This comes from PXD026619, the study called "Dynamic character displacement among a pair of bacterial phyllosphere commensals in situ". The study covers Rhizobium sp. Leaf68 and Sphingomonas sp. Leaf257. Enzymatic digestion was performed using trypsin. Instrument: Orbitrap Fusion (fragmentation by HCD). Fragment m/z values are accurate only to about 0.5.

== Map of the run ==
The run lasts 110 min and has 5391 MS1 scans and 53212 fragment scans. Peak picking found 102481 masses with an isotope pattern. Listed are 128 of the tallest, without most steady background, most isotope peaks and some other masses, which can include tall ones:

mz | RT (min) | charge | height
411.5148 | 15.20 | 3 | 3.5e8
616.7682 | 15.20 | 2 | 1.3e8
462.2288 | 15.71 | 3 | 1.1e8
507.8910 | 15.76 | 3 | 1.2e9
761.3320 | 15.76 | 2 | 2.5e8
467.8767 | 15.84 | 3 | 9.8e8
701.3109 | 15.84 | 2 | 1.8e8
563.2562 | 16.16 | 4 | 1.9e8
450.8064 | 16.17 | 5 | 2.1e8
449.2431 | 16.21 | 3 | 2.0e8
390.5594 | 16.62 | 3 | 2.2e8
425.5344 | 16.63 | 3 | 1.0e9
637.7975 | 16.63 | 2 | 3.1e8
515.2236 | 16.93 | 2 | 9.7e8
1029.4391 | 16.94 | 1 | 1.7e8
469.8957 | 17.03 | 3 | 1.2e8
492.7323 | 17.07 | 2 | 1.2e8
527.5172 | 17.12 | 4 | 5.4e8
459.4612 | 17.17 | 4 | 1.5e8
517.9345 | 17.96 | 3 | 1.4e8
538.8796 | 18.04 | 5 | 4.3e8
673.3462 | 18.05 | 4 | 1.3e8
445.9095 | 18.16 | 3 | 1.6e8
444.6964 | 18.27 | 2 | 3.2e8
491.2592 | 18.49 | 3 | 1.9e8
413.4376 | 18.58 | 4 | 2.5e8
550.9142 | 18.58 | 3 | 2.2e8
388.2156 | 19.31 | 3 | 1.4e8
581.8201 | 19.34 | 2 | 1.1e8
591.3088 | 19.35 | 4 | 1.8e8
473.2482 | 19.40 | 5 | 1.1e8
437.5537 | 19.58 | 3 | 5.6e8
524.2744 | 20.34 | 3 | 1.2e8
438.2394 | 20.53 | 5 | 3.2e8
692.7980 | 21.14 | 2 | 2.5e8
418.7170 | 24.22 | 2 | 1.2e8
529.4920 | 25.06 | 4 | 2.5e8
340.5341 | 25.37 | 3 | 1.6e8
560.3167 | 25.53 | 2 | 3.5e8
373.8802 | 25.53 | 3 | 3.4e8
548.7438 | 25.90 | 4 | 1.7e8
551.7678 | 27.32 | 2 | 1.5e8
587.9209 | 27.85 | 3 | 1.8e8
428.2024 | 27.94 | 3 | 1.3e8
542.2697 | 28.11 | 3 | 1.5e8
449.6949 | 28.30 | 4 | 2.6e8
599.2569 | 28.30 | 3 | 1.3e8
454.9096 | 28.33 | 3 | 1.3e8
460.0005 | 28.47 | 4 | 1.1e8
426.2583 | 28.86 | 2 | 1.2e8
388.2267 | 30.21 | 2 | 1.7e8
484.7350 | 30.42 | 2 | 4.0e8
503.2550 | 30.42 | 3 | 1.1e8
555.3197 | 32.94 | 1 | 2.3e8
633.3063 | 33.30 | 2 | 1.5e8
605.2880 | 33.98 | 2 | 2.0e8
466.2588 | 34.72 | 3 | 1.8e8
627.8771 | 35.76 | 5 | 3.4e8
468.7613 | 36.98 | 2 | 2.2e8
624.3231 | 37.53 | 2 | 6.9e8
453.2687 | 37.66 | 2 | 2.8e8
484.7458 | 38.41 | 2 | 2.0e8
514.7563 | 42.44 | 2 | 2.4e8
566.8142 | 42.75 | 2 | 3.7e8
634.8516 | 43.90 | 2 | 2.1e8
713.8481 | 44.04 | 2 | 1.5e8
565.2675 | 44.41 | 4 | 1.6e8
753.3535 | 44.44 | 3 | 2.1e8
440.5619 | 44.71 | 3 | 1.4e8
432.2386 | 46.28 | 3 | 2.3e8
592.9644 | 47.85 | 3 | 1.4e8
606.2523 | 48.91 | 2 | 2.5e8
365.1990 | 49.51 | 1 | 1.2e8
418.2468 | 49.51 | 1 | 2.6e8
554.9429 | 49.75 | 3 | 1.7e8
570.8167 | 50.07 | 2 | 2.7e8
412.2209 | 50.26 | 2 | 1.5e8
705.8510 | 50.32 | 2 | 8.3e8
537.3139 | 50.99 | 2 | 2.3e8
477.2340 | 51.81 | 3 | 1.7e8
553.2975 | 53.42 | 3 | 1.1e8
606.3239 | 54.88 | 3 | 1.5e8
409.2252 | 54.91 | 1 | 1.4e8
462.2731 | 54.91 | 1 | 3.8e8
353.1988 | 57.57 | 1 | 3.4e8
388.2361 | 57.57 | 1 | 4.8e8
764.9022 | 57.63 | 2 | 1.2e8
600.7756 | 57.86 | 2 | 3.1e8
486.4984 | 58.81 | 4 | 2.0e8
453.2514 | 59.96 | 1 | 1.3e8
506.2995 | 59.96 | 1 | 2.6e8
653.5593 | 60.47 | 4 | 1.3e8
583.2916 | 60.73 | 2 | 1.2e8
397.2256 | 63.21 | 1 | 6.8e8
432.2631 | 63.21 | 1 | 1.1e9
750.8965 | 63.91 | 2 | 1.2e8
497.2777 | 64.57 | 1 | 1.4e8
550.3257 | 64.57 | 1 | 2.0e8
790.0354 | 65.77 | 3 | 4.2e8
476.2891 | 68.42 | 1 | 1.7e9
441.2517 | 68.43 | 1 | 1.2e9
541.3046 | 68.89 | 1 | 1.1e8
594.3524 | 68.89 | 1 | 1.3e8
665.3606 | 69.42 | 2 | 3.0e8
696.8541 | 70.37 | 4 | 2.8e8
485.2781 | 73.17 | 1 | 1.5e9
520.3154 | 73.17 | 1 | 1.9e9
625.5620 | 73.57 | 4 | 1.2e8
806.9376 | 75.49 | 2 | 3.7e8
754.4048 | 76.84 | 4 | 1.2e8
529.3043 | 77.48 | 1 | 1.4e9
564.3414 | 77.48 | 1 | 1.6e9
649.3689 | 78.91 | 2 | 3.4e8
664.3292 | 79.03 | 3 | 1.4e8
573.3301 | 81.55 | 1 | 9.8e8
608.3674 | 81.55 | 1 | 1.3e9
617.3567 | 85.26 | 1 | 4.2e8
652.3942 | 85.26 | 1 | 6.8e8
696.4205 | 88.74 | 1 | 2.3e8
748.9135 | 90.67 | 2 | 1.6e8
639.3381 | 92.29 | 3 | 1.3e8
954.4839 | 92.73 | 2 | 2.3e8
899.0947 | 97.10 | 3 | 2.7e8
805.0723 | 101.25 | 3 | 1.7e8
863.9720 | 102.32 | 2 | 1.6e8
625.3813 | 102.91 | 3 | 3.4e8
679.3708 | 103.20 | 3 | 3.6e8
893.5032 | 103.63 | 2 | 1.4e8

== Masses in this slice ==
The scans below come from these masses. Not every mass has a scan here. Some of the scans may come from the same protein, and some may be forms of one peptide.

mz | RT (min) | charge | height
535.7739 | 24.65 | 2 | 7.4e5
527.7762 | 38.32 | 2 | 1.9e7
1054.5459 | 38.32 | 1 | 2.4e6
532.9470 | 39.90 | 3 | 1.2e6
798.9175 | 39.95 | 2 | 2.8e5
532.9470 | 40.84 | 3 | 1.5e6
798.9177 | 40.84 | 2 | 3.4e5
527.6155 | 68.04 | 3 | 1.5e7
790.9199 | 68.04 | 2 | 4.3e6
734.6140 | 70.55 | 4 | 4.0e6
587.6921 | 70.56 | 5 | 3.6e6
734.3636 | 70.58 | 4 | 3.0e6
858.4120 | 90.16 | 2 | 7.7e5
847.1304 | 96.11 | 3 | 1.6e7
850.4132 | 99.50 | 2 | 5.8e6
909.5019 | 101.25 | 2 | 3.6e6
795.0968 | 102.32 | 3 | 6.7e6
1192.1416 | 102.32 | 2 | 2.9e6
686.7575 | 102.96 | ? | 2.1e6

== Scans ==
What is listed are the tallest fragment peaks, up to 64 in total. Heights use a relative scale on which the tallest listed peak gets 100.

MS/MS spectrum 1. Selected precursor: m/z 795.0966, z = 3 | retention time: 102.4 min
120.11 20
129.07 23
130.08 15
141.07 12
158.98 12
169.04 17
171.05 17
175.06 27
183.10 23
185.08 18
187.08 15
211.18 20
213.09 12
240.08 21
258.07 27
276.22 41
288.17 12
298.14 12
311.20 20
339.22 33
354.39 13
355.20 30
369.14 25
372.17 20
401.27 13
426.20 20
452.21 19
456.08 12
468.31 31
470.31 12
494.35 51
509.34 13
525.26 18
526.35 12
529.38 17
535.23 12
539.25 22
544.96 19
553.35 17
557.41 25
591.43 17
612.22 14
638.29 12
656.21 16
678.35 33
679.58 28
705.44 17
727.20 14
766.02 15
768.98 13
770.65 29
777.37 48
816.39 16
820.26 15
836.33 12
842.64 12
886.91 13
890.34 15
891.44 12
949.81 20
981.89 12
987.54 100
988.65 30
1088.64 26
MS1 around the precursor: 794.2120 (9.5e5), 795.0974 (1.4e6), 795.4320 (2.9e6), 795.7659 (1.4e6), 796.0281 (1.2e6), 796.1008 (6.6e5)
Best hit: ADISVAVSTPAGLITPIVSEADTR
Certainty: 99%
From: Acetyltransferase component of pyruvate dehydrogenase complex (HKX05_07760, A0A7Y7UP57, Sphingomonas sanguinis)
Explained peaks:
| m/z | ion |
|---|---|
| 175.06 | y1 |
| 276.22 | y2 |
| 591.43 | y5 |
| 678.35 | y6 |
| 777.37 | y7 |
| 987.54 | y9 |
| 494.35 | y9(2+) |
| 1088.64 | y10 |
| 544.96 | y10(2+) |
| 770.65 | y15(2+) |
| 949.81 | y19(2+) |
| 187.08 | b2 |
| 557.41 | b6 |
| 535.23 | b12(2+) |
| 468.31 | b5-18 |
| 529.38 | a6 |
| 988.65 | y9 iso1 |

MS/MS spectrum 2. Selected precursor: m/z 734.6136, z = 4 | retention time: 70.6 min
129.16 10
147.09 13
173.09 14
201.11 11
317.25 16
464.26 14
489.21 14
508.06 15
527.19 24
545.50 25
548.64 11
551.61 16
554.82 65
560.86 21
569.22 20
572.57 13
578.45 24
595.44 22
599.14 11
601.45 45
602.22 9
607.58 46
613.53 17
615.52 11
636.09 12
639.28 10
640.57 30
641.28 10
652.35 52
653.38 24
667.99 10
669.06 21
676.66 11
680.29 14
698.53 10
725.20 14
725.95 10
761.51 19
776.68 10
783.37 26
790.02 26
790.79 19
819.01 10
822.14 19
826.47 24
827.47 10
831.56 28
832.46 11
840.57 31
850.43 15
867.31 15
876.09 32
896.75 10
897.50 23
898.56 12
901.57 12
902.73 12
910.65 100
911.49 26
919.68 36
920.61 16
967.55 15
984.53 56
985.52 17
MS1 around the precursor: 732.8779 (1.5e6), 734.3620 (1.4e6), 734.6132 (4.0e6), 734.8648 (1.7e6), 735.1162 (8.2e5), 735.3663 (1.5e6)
Best hit: ARDNKLQPHEFQGGTASISNMGMFGIK isolated at M+1
Certainty: 90%
Other candidates: ARDNKLQPHEFQGGTASISN[Deamidated]MGMFGIK - 5%
From: Acetyltransferase component of pyruvate dehydrogenase complex (HKX05_07760, A0A7Y7UP57, Sphingomonas sanguinis)
Explained peaks, taking the likeliest candidate:
| m/z | ion |
|---|---|
| 147.09 | y1 |
| 317.25 | y3 |
| 464.26 | y4 |
| 652.35 | y6 |
| 783.37 | y7 |
| 897.50 | y8 |
| 984.53 | y9 |
| 826.47 | b7 |
| 669.06 | b11(2+) |
| 761.51 | b13(2+) |
| 790.02 | b14(2+) |
| 840.57 | b15(2+) |
| 876.09 | b16(2+) |
| 919.68 | b17(2+) |
| 129.16 | y1-18 |
| 831.56 | b15-18(2+) |
| 910.65 | b17-18(2+) |
| 595.44 | y5 or b10(2+) |
| 698.53 | b6 or y14-18(2+) |
| 653.38 | y6 iso1 |
| 827.47 | b7 iso1 |
| 898.56 | y8 iso1 |
| 985.52 | y9 iso1 |

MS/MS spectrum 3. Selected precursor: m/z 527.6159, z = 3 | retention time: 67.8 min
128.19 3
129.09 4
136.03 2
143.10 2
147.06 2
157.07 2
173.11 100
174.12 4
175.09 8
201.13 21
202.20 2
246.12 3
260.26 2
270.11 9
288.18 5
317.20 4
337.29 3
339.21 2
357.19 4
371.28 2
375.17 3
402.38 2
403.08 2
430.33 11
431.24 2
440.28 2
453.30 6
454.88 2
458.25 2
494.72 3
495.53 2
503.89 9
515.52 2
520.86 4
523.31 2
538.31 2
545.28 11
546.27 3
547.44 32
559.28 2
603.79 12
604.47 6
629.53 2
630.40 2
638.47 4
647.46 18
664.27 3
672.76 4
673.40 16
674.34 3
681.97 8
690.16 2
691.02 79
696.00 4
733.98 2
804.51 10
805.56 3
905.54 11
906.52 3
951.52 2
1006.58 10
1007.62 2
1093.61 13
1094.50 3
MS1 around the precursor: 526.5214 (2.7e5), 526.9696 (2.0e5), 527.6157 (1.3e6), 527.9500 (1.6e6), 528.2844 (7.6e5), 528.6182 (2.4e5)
Best hit: SLSSISTTMKDLAAR
Certainty: 99%
From: Acetyltransferase component of pyruvate dehydrogenase complex (HKX05_07760, A0A7Y7UP57, Sphingomonas sanguinis)
Explained peaks:
| m/z | ion |
|---|---|
| 175.09 | y1 |
| 246.12 | y2 |
| 317.20 | y3 |
| 430.33 | y4 |
| 545.28 | y5 |
| 673.40 | y6 |
| 337.29 | y6(2+) |
| 804.51 | y7 |
| 905.54 | y8 |
| 453.30 | y8(2+) |
| 1006.58 | y9 |
| 503.89 | y9(2+) |
| 1093.61 | y10 |
| 547.44 | y10(2+) |
| 603.79 | y11(2+) |
| 647.46 | y12(2+) |
| 691.02 | y13(2+) |
| 201.13 | b2 |
| 288.18 | b3 |
| 375.17 | b4 |
| 157.07 | y1-18 |
| 638.47 | y12-18(2+) |
| 681.97 | y13-18(2+) |
| 270.11 | b3-18 |
| 357.19 | b4-18 |
| 173.11 | a2 |
| 431.24 | y4 iso1 |
| 546.27 | y5 iso1 |
| 674.34 | y6 iso1 |
| 805.56 | y7 iso1 |
| 906.52 | y8 iso1 |
| 1007.62 | y9 iso1 |
| 1094.50 | y10 iso1 |

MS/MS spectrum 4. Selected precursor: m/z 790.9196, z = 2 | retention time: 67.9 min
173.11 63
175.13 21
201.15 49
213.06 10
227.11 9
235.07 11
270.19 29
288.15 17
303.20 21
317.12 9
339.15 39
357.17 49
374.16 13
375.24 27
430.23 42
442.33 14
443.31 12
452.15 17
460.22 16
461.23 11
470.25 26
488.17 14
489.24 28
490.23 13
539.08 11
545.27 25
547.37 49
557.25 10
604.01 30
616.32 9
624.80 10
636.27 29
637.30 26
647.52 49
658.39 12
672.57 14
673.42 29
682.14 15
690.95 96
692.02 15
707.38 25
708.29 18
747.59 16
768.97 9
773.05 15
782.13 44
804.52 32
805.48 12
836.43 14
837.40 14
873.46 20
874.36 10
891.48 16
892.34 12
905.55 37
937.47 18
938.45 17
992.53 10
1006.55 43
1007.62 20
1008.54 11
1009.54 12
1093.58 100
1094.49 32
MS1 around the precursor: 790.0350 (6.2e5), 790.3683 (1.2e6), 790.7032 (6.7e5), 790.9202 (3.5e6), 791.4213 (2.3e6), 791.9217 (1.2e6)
Same neutral mass as scan 3, in a different charge state and at about the same time. Shared peaks include scan 3's y6, y7, y8, y9, y10, y11(2+), y12(2+) and y13(2+).
Best hit: SLSSISTTMKDLAAR
Certainty: 99%
From: Acetyltransferase component of pyruvate dehydrogenase complex (HKX05_07760, A0A7Y7UP57, Sphingomonas sanguinis)
Explained peaks:
| m/z | ion |
|---|---|
| 175.13 | y1 |
| 317.12 | y3 |
| 430.23 | y4 |
| 545.27 | y5 |
| 673.42 | y6 |
| 804.52 | y7 |
| 905.55 | y8 |
| 1006.55 | y9 |
| 1093.58 | y10 |
| 604.01 | y11(2+) |
| 647.52 | y12(2+) |
| 690.95 | y13(2+) |
| 747.59 | y14(2+) |
| 201.15 | b2 |
| 288.15 | b3 |
| 375.24 | b4 |
| 488.17 | b5 |
| 270.19 | b3-18 |
| 357.17 | b4-18 |
| 470.25 | b5-18 |
| 557.25 | b6-18 |
| 658.39 | b7-18 |
| 173.11 | a2 |
| 460.22 | a5 |
| 547.37 | y10(2+) or a6 |
| 782.13 | p-18(2+) |
| 805.48 | y7 iso1 |
| 1007.62 | y9 iso1 |
| 1094.49 | y10 iso1 |

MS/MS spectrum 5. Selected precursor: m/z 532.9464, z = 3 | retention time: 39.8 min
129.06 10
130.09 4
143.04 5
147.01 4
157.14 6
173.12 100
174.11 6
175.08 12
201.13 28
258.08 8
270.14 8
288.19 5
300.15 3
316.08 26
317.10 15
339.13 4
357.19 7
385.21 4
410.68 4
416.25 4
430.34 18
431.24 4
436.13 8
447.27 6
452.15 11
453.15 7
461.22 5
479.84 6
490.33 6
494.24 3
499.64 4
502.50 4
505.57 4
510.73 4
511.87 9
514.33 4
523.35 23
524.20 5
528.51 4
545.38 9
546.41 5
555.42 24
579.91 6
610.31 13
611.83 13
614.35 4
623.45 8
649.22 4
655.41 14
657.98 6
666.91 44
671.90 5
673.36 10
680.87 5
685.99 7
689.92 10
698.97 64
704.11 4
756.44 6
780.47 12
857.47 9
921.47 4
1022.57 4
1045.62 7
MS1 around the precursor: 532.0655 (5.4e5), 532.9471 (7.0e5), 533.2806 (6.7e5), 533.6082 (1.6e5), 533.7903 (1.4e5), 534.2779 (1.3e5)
Relative to scan 3, this peptide measures about 15.99 Da heavier. Shared peaks include scan 3's b2, b3, y1, y4, y5 and y6. Moved by the same mass, divided by the ion's charge: that scan's y8 to 921.47, y8(2+) to 461.22, y9 to 1022.57, y9(2+) to 511.87, y10(2+) to 555.42.
Best hit: SLSSISTTM[Oxidation]KDLAAR
Certainty: 99%
From: Acetyltransferase component of pyruvate dehydrogenase complex (HKX05_07760, A0A7Y7UP57, Sphingomonas sanguinis)
Explained peaks:
| m/z | ion |
|---|---|
| 175.08 | y1 |
| 430.34 | y4 |
| 545.38 | y5 |
| 673.36 | y6 |
| 410.68 | y7(2+) |
| 921.47 | y8 |
| 461.22 | y8(2+) |
| 1022.57 | y9 |
| 511.87 | y9(2+) |
| 555.42 | y10(2+) |
| 611.83 | y11(2+) |
| 698.97 | y13(2+) |
| 201.13 | b2 |
| 288.19 | b3 |
| 157.14 | y1-18 |
| 300.15 | y3-17 |
| 452.15 | y8-18(2+) |
| 689.92 | y13-18(2+) |
| 270.14 | b3-18 |
| 357.19 | b4-18 |
| 173.12 | a2 |
| 655.41 | y12(2+) or y6-18 |
| 431.24 | y4 iso1 |
| 546.41 | y5 iso1 |

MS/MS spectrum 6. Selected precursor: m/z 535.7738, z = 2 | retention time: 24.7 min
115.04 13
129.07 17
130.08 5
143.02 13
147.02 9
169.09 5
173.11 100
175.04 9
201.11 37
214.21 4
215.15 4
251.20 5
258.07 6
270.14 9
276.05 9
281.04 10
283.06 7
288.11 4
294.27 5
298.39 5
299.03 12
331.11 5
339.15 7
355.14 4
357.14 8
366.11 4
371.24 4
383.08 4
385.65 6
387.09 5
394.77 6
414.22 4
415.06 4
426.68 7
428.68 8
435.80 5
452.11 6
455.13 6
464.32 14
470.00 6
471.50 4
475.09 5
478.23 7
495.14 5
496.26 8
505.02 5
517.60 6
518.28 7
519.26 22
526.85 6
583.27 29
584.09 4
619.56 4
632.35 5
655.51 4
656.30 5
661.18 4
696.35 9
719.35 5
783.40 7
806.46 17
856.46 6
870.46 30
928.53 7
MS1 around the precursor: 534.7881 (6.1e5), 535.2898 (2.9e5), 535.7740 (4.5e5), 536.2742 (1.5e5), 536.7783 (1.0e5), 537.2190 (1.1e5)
Relative to scan 5, the neutral mass is about 526.28 Da lighter. The peaks in common include that scan's b2 and b3. Shifted by that mass: scan 5's y6 to 147.02 (y1 here), y9 to 496.26 (y4 here).
Best hit: SLSSISTTM[Oxidation]K
Certainty: 99%
From: Acetyltransferase component of pyruvate dehydrogenase complex (HKX05_07760, A0A7Y7UP57, Sphingomonas sanguinis)
Explained peaks:
| m/z | ion |
|---|---|
| 147.02 | y1 |
| 294.27 | y2 |
| 496.26 | y4 |
| 583.27 | y5 |
| 696.35 | y6 |
| 783.40 | y7 |
| 870.46 | y8 |
| 201.11 | b2 |
| 288.11 | b3 |
| 129.07 | y1-18 |
| 276.05 | y2-18 |
| 478.23 | y4-18 |
| 270.14 | b3-18 |
| 357.14 | b4-18 |
| 173.11 | a2 |
| 584.09 | y5 iso1 |

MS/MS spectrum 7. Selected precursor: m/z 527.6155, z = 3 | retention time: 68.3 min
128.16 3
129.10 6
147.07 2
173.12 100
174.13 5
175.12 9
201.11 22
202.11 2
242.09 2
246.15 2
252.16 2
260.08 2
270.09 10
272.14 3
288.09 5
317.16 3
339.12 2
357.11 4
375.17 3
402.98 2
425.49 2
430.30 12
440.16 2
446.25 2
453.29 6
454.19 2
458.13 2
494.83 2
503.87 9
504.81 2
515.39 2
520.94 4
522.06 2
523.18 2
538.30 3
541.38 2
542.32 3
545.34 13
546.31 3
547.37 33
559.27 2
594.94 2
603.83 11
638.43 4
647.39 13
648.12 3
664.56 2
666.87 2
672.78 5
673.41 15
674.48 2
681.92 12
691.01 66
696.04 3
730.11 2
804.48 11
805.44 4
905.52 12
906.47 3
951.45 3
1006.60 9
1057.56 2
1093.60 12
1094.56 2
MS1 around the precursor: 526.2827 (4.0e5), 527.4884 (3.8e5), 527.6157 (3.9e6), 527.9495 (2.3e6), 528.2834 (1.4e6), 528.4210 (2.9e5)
Same neutral mass as scan 4, in a different charge state and at about the same time. The peaks in common include that scan's y6, y7, y8, y9, y10, y11(2+), y12(2+) and y13(2+).
Best hit: SLSSISTTMKDLAAR
Certainty: 99%
From: Acetyltransferase component of pyruvate dehydrogenase complex (HKX05_07760, A0A7Y7UP57, Sphingomonas sanguinis)
Explained peaks:
| m/z | ion |
|---|---|
| 175.12 | y1 |
| 246.15 | y2 |
| 317.16 | y3 |
| 430.30 | y4 |
| 545.34 | y5 |
| 673.41 | y6 |
| 804.48 | y7 |
| 905.52 | y8 |
| 453.29 | y8(2+) |
| 1006.60 | y9 |
| 503.87 | y9(2+) |
| 1093.60 | y10 |
| 547.37 | y10(2+) |
| 603.83 | y11(2+) |
| 647.39 | y12(2+) |
| 691.01 | y13(2+) |
| 201.11 | b2 |
| 288.09 | b3 |
| 375.17 | b4 |
| 538.30 | y10-18(2+) |
| 594.94 | y11-18(2+) |
| 638.43 | y12-18(2+) |
| 681.92 | y13-18(2+) |
| 270.09 | b3-18 |
| 357.11 | b4-18 |
| 173.12 | a2 |
| 546.31 | y5 iso1 |
| 674.48 | y6 iso1 |
| 805.44 | y7 iso1 |
| 906.47 | y8 iso1 |
| 1094.56 | y10 iso1 |

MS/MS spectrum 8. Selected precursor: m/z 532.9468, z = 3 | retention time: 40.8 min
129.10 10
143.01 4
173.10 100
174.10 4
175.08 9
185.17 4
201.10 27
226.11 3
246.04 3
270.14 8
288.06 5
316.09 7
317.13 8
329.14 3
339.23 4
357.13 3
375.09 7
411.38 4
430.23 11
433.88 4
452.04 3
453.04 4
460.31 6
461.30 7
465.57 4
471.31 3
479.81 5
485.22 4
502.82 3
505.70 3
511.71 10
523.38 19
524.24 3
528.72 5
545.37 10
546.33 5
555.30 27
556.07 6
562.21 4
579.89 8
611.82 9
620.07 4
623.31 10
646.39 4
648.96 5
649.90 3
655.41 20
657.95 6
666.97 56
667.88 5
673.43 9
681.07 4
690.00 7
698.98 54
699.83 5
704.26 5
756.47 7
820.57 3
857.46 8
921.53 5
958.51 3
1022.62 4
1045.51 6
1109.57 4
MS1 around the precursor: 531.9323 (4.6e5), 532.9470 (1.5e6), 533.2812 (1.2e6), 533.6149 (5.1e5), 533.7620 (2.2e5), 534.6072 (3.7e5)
Same precursor as scan 5. Recurring here: scan 5's y6, y8, y8(2+), y9, y9(2+), y10(2+), y11(2+) and y13(2+).
Best hit: SLSSISTTM[Oxidation]KDLAAR
Certainty: 99%
From: Acetyltransferase component of pyruvate dehydrogenase complex (HKX05_07760, A0A7Y7UP57, Sphingomonas sanguinis)
Explained peaks:
| m/z | ion |
|---|---|
| 175.08 | y1 |
| 246.04 | y2 |
| 317.13 | y3 |
| 430.23 | y4 |
| 545.37 | y5 |
| 673.43 | y6 |
| 921.53 | y8 |
| 461.30 | y8(2+) |
| 1022.62 | y9 |
| 511.71 | y9(2+) |
| 1109.57 | y10 |
| 555.30 | y10(2+) |
| 611.82 | y11(2+) |
| 655.41 | y12(2+) |
| 698.98 | y13(2+) |
| 201.10 | b2 |
| 288.06 | b3 |
| 375.09 | b4 |
| 270.14 | b3-18 |
| 357.13 | b4-18 |
| 173.10 | a2 |
| 546.33 | y5 iso1 |

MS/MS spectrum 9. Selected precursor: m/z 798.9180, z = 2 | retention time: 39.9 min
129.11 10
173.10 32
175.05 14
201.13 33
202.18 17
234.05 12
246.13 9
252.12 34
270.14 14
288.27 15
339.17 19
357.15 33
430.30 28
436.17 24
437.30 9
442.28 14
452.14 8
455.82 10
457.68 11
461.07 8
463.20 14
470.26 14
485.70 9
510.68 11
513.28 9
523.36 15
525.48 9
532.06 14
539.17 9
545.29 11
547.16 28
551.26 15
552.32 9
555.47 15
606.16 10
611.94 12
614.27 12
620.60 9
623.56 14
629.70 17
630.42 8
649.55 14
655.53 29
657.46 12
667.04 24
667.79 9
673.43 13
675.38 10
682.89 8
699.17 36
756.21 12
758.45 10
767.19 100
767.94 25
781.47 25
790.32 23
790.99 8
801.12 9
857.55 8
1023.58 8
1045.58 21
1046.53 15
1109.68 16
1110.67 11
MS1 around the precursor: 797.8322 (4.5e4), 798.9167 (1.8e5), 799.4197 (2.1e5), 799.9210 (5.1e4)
The same neutral mass as scan 8, in a different charge state. Shared peaks include that scan's y2, y4, y5, y6, y10, y10(2+), y11(2+) and y13(2+).
Best hit: SLSSISTTM[Oxidation]KDLAAR
Certainty: 99%
From: Acetyltransferase component of pyruvate dehydrogenase complex (HKX05_07760, A0A7Y7UP57, Sphingomonas sanguinis)
Explained peaks:
| m/z | ion |
|---|---|
| 175.05 | y1 |
| 246.13 | y2 |
| 430.30 | y4 |
| 545.29 | y5 |
| 673.43 | y6 |
| 1109.68 | y10 |
| 555.47 | y10(2+) |
| 611.94 | y11(2+) |
| 699.17 | y13(2+) |
| 201.13 | b2 |
| 288.27 | b3 |
| 270.14 | b3-18 |
| 357.15 | b4-18 |
| 470.26 | b5-18 |
| 173.10 | a2 |
| 655.53 | y12(2+) or y6-18 |
| 1110.67 | y10 iso1 |

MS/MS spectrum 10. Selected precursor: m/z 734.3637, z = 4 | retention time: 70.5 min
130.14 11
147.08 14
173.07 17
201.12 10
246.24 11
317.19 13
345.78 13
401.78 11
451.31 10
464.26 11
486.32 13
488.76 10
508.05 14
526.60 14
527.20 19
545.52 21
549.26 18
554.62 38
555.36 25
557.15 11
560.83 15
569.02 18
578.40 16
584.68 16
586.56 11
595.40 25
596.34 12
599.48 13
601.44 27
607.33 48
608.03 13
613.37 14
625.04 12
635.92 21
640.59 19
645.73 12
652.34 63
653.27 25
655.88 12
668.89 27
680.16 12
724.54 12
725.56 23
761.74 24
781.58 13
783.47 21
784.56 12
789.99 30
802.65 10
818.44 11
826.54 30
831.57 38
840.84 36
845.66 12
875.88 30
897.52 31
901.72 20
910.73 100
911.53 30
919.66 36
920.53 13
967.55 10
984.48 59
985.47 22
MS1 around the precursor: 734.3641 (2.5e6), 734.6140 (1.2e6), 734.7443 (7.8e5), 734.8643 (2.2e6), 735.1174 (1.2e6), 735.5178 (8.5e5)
Best hit: ARDNKLQPHEFQGGTASISNMGMFGIK
Certainty: 99%
From: Acetyltransferase component of pyruvate dehydrogenase complex (HKX05_07760, A0A7Y7UP57, Sphingomonas sanguinis)
Explained peaks:
| m/z | ion |
|---|---|
| 147.08 | y1 |
| 317.19 | y3 |
| 464.26 | y4 |
| 595.40 | y5 |
| 652.34 | y6 |
| 783.47 | y7 |
| 897.52 | y8 |
| 984.48 | y9 |
| 826.54 | b7 |
| 668.89 | b11(2+) |
| 789.99 | b14(2+) |
| 840.84 | b15(2+) |
| 875.88 | b16(2+) |
| 919.66 | b17(2+) |
| 130.14 | y1-17 |
| 578.40 | y5-17 |
| 831.57 | b15-18(2+) |
| 910.73 | b17-18(2+) |
| 761.74 | b13(2+) or b21(3+) |
| 596.34 | y5 iso1 |
| 653.27 | y6 iso1 |
| 784.56 | y7 iso1 |
| 985.47 | y9 iso1 |

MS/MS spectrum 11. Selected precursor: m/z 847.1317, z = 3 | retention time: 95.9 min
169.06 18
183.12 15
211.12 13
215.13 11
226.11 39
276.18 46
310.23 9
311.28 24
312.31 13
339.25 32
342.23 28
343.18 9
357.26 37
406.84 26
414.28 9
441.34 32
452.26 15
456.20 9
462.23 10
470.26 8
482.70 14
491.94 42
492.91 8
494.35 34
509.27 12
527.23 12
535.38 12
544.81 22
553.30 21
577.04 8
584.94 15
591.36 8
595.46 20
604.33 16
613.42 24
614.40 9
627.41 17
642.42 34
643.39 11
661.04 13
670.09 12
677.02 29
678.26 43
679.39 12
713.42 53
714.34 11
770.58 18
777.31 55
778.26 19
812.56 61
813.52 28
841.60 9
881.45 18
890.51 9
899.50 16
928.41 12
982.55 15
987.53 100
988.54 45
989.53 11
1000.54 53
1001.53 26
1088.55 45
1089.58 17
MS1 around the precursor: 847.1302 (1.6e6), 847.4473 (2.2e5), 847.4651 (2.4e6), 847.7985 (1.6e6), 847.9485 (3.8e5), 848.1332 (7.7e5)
Relative to scan 1, this peptide measures about 156.11 Da heavier. Shared peaks include scan 1's y5, y6, y7, y9, y9(2+), y10, y10(2+) and y15(2+). Moved by the same mass, divided by the ion's charge: scan 1's b6 to 713.42 (b7 here), b12(2+) to 613.42 (b13(2+) here).
Best hit: RADISVAVSTPAGLITPIVSEADTR
Certainty: 99%
From: Acetyltransferase component of pyruvate dehydrogenase complex (HKX05_07760, A0A7Y7UP57, Sphingomonas sanguinis)
Explained peaks:
| m/z | ion |
|---|---|
| 276.18 | y2 |
| 462.23 | y4 |
| 591.36 | y5 |
| 678.26 | y6 |
| 777.31 | y7 |
| 890.51 | y8 |
| 987.53 | y9 |
| 494.35 | y9(2+) |
| 1088.55 | y10 |
| 544.81 | y10(2+) |
| 770.58 | y15(2+) |
| 456.20 | b4 |
| 642.42 | b6 |
| 713.42 | b7 |
| 357.26 | b7(2+) |
| 812.56 | b8 |
| 406.84 | b8(2+) |
| 899.50 | b9 |
| 1000.54 | b10 |
| 584.94 | b12(2+) |
| 613.42 | b13(2+) |
| 670.09 | b14(2+) |
| 211.12 | b2-17 |
| 881.45 | b9-18 |
| 982.55 | b10-18 |
| 604.33 | b13-18(2+) |
| 661.04 | b14-18(2+) |
| 643.39 | b6 iso1 |
| 679.39 | y6 iso1 |
| 714.34 | b7 iso1 |
| 778.26 | y7 iso1 |
| 813.52 | b8 iso1 |
| 988.54 | y9 iso1 |
| 1001.53 | b10 iso1 |
| 1089.58 | y10 iso1 |

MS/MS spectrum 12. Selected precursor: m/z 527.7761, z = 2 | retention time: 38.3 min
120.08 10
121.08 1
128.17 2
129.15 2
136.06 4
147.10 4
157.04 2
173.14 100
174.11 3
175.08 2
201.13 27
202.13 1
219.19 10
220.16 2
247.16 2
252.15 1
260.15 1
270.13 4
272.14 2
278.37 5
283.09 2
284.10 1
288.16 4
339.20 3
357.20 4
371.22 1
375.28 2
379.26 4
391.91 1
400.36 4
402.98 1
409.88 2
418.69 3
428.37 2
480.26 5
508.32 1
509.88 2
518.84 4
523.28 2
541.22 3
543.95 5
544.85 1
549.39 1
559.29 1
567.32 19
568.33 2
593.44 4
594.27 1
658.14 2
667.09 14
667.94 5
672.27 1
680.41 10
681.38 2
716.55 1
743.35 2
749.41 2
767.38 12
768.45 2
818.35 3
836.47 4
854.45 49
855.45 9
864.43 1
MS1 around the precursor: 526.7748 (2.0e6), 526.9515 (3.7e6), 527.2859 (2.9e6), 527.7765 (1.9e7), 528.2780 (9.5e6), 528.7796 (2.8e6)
Compared with scan 6, this peptide measures about 16.00 Da lighter. Shared peaks include that scan's b2, b3 and y1. Moved by the same mass: scan 6's y4 to 480.26, y5 to 567.32, y6 to 680.41, y7 to 767.38, y8 to 854.45.
Best hit: SLSSISTTMK
Certainty: 99%
From: Acetyltransferase component of pyruvate dehydrogenase complex (HKX05_07760, A0A7Y7UP57, Sphingomonas sanguinis)
Explained peaks:
| m/z | ion |
|---|---|
| 147.10 | y1 |
| 379.26 | y3 |
| 480.26 | y4 |
| 567.32 | y5 |
| 680.41 | y6 |
| 767.38 | y7 |
| 854.45 | y8 |
| 201.13 | b2 |
| 288.16 | b3 |
| 129.15 | y1-18 |
| 836.47 | y8-18 |
| 270.13 | b3-18 |
| 357.20 | b4-18 |
| 173.14 | a2 |
| 518.84 | p-18(2+) |
| 568.33 | y5 iso1 |
| 681.38 | y6 iso1 |
| 768.45 | y7 iso1 |
| 855.45 | y8 iso1 |

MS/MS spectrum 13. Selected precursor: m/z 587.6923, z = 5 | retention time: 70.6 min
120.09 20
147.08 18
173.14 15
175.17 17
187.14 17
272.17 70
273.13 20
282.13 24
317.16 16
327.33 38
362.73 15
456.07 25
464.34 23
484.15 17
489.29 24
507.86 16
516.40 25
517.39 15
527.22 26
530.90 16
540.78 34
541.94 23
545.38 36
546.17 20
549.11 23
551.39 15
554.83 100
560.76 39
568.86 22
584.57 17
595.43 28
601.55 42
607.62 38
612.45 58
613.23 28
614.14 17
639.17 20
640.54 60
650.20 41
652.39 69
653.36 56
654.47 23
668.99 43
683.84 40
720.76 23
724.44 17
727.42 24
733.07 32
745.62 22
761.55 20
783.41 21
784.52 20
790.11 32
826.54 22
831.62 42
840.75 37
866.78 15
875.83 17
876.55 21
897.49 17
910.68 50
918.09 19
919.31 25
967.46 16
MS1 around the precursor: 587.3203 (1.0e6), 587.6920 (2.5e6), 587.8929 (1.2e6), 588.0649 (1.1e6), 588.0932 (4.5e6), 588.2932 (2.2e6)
Same neutral mass as scan 10, in a different charge state and at about the same time. Recurring here: scan 10's b17(2+), y1, y3, y4, y5, y6, y7 and y8.
Best hit: ARDNKLQPHEFQGGTASISNMGMFGIK
Certainty: 99%
From: Acetyltransferase component of pyruvate dehydrogenase complex (HKX05_07760, A0A7Y7UP57, Sphingomonas sanguinis)
Explained peaks:
| m/z | ion |
|---|---|
| 147.08 | y1 |
| 317.16 | y3 |
| 464.34 | y4 |
| 595.43 | y5 |
| 652.39 | y6 |
| 783.41 | y7 |
| 897.49 | y8 |
| 826.54 | b7 |
| 530.90 | b9(2+) |
| 668.99 | b11(2+) |
| 733.07 | b12(2+) |
| 761.55 | b13(2+) |
| 790.11 | b14(2+) |
| 527.22 | b14(3+) |
| 840.75 | b15(2+) |
| 560.76 | b15(3+) |
| 875.83 | b16(2+) |
| 919.31 | b17(2+) |
| 831.62 | b15-18(2+) |
| 910.68 | b17-18(2+) |
| 120.09 | immonium F |

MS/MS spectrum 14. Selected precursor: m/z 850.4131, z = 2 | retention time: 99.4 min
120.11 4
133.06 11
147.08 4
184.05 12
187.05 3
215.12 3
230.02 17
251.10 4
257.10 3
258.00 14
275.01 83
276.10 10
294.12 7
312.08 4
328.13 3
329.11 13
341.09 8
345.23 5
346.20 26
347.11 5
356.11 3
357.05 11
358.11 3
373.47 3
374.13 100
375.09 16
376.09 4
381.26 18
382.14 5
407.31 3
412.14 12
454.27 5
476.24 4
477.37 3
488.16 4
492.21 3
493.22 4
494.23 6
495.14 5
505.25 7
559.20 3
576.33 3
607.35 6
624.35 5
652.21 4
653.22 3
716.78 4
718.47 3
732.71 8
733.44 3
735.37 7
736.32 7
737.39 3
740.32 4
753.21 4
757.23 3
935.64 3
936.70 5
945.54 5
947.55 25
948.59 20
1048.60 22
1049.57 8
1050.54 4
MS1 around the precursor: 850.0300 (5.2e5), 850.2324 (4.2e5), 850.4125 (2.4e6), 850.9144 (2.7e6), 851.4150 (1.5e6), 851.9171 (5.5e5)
Best hit: C[Carbamidomethyl]NVMFTPDQLISFK
Certainty: 99%
From: Acetyltransferase component of pyruvate dehydrogenase complex (HKX05_07760, A0A7Y7UP57, Sphingomonas sanguinis)
Explained peaks:
| m/z | ion |
|---|---|
| 147.08 | y1 |
| 294.12 | y2 |
| 381.26 | y3 |
| 494.23 | y4 |
| 607.35 | y5 |
| 947.55 | y8 |
| 1048.60 | y9 |
| 275.01 | b2 |
| 374.13 | b3 |
| 505.25 | b4 |
| 652.21 | b5 |
| 753.21 | b6 |
| 476.24 | y4-18 |
| 718.47 | y6-17 |
| 257.10 | b2-18 |
| 258.00 | b2-17 |
| 356.11 | b3-18 |
| 357.05 | b3-17 |
| 488.16 | b4-17 |
| 133.06 | a1 |
| 346.20 | a3 |
| 624.35 | a5 |
| 120.11 | immonium F |
| 358.11 | b3-17 iso1 |
| 375.09 | b3 iso1 |
| 382.14 | y3 iso1 |
| 948.59 | y8 iso1 |
| 1049.57 | y9 iso1 |

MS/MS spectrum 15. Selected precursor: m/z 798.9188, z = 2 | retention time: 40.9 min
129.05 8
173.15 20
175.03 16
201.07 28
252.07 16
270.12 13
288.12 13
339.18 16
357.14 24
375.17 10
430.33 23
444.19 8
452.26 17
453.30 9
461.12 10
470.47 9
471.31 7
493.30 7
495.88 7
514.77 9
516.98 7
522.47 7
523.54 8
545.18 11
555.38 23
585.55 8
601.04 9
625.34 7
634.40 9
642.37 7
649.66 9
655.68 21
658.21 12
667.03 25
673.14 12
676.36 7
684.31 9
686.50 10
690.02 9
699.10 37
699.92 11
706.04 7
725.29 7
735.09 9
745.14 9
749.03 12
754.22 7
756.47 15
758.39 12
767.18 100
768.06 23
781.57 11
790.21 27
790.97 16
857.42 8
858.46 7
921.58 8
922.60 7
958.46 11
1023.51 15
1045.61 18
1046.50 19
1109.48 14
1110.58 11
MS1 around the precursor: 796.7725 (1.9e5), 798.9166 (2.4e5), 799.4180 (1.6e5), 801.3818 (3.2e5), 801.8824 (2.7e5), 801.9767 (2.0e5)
Same precursor as scan 9. The peaks in common include that scan's b2, b3, y1, y4, y5, y10, y10(2+) and y13(2+).
Best hit: SLSSISTTM[Oxidation]KDLAAR
Certainty: 99%
From: Acetyltransferase component of pyruvate dehydrogenase complex (HKX05_07760, A0A7Y7UP57, Sphingomonas sanguinis)
Explained peaks:
| m/z | ion |
|---|---|
| 175.03 | y1 |
| 430.33 | y4 |
| 545.18 | y5 |
| 921.58 | y8 |
| 461.12 | y8(2+) |
| 1109.48 | y10 |
| 555.38 | y10(2+) |
| 699.10 | y13(2+) |
| 201.07 | b2 |
| 288.12 | b3 |
| 375.17 | b4 |
| 676.36 | b7 |
| 270.12 | b3-18 |
| 357.14 | b4-18 |
| 658.21 | b7-18 |
| 173.15 | a2 |
| 1110.58 | y10 iso1 |

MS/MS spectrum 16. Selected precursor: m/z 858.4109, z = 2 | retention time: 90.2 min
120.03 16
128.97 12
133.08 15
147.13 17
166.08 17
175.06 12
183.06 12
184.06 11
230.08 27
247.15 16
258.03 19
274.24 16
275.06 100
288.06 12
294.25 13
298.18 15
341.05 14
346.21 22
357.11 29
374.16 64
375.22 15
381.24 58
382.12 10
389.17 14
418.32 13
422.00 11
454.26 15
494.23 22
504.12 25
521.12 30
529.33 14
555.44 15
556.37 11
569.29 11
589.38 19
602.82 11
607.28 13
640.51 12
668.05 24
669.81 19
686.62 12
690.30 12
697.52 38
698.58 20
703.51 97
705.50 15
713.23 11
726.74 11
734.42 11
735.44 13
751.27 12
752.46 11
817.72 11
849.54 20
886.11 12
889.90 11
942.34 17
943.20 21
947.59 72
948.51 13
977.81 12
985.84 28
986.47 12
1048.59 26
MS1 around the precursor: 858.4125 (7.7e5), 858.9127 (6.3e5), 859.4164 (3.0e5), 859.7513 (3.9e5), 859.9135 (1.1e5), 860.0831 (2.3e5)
Compared with scan 14, this peptide measures about 16.00 Da heavier. Recurring here: that scan's b3, y1, y2, y3, y4, y5, y8 and y9. Moved by the same mass: that scan's b4 to 521.12.
Best hit: C[Carbamidomethyl]NVM[Oxidation]FTPDQLISFK
Certainty: 99%
From: Acetyltransferase component of pyruvate dehydrogenase complex (HKX05_07760, A0A7Y7UP57, Sphingomonas sanguinis)
Explained peaks:
| m/z | ion |
|---|---|
| 147.13 | y1 |
| 294.25 | y2 |
| 381.24 | y3 |
| 494.23 | y4 |
| 607.28 | y5 |
| 735.44 | y6 |
| 947.59 | y8 |
| 1048.59 | y9 |
| 275.06 | b2 |
| 374.16 | b3 |
| 521.12 | b4 |
| 258.03 | b2-17 |
| 357.11 | b3-17 |
| 504.12 | b4-17 |
| 751.27 | b6-18 |
| 133.08 | a1 |
| 247.15 | a2 |
| 346.21 | a3 |
| 589.38 | y5-18 or y10-18(2+) |
| 849.54 | p-18(2+) |
| 120.03 | immonium F |
| 375.22 | b3 iso1 |
| 382.12 | y3 iso1 |
| 948.51 | y8 iso1 |

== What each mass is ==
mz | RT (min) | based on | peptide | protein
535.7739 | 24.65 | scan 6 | SLSSISTTM[Oxidation]K | Acetyltransferase component of pyruvate dehydrogenase complex (A0A7Y7UP57)
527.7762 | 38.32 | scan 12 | SLSSISTTMK | Acetyltransferase component of pyruvate dehydrogenase complex (A0A7Y7UP57)
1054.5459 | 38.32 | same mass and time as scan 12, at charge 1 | SLSSISTTMK | Acetyltransferase component of pyruvate dehydrogenase complex (A0A7Y7UP57)
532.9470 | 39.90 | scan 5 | SLSSISTTM[Oxidation]KDLAAR | Acetyltransferase component of pyruvate dehydrogenase complex (A0A7Y7UP57)
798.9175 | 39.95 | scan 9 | SLSSISTTM[Oxidation]KDLAAR | Acetyltransferase component of pyruvate dehydrogenase complex (A0A7Y7UP57)
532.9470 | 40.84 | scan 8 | SLSSISTTM[Oxidation]KDLAAR | Acetyltransferase component of pyruvate dehydrogenase complex (A0A7Y7UP57)
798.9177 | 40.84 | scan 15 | SLSSISTTM[Oxidation]KDLAAR | Acetyltransferase component of pyruvate dehydrogenase complex (A0A7Y7UP57)
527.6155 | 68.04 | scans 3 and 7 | SLSSISTTMKDLAAR | Acetyltransferase component of pyruvate dehydrogenase complex (A0A7Y7UP57)
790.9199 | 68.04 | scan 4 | SLSSISTTMKDLAAR | Acetyltransferase component of pyruvate dehydrogenase complex (A0A7Y7UP57)
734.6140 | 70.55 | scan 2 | ARDNKLQPHEFQGGTASISNMGMFGIK isolated at M+1 | Acetyltransferase component of pyruvate dehydrogenase complex (A0A7Y7UP57)
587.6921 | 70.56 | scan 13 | ARDNKLQPHEFQGGTASISNMGMFGIK | Acetyltransferase component of pyruvate dehydrogenase complex (A0A7Y7UP57)
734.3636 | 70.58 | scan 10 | ARDNKLQPHEFQGGTASISNMGMFGIK | Acetyltransferase component of pyruvate dehydrogenase complex (A0A7Y7UP57)
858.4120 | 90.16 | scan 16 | C[Carbamidomethyl]NVM[Oxidation]FTPDQLISFK | Acetyltransferase component of pyruvate dehydrogenase complex (A0A7Y7UP57)
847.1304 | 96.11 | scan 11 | RADISVAVSTPAGLITPIVSEADTR | Acetyltransferase component of pyruvate dehydrogenase complex (A0A7Y7UP57)
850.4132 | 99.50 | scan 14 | C[Carbamidomethyl]NVMFTPDQLISFK | Acetyltransferase component of pyruvate dehydrogenase complex (A0A7Y7UP57)
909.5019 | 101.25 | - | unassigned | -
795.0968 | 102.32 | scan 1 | ADISVAVSTPAGLITPIVSEADTR | Acetyltransferase component of pyruvate dehydrogenase complex (A0A7Y7UP57)
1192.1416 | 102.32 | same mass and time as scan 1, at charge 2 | ADISVAVSTPAGLITPIVSEADTR | Acetyltransferase component of pyruvate dehydrogenase complex (A0A7Y7UP57)
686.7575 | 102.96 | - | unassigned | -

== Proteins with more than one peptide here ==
- Scans 1, 2, 3, 4, 5, 6, 7, 8, 9, 10, 11, 12, 13, 14, 15 and 16: 6 peptides of Acetyltransferase component of pyruvate dehydrogenase complex (HKX05_07760, A0A7Y7UP57, Sphingomonas sanguinis). These scans cover residues 295-375 of its 446 residues.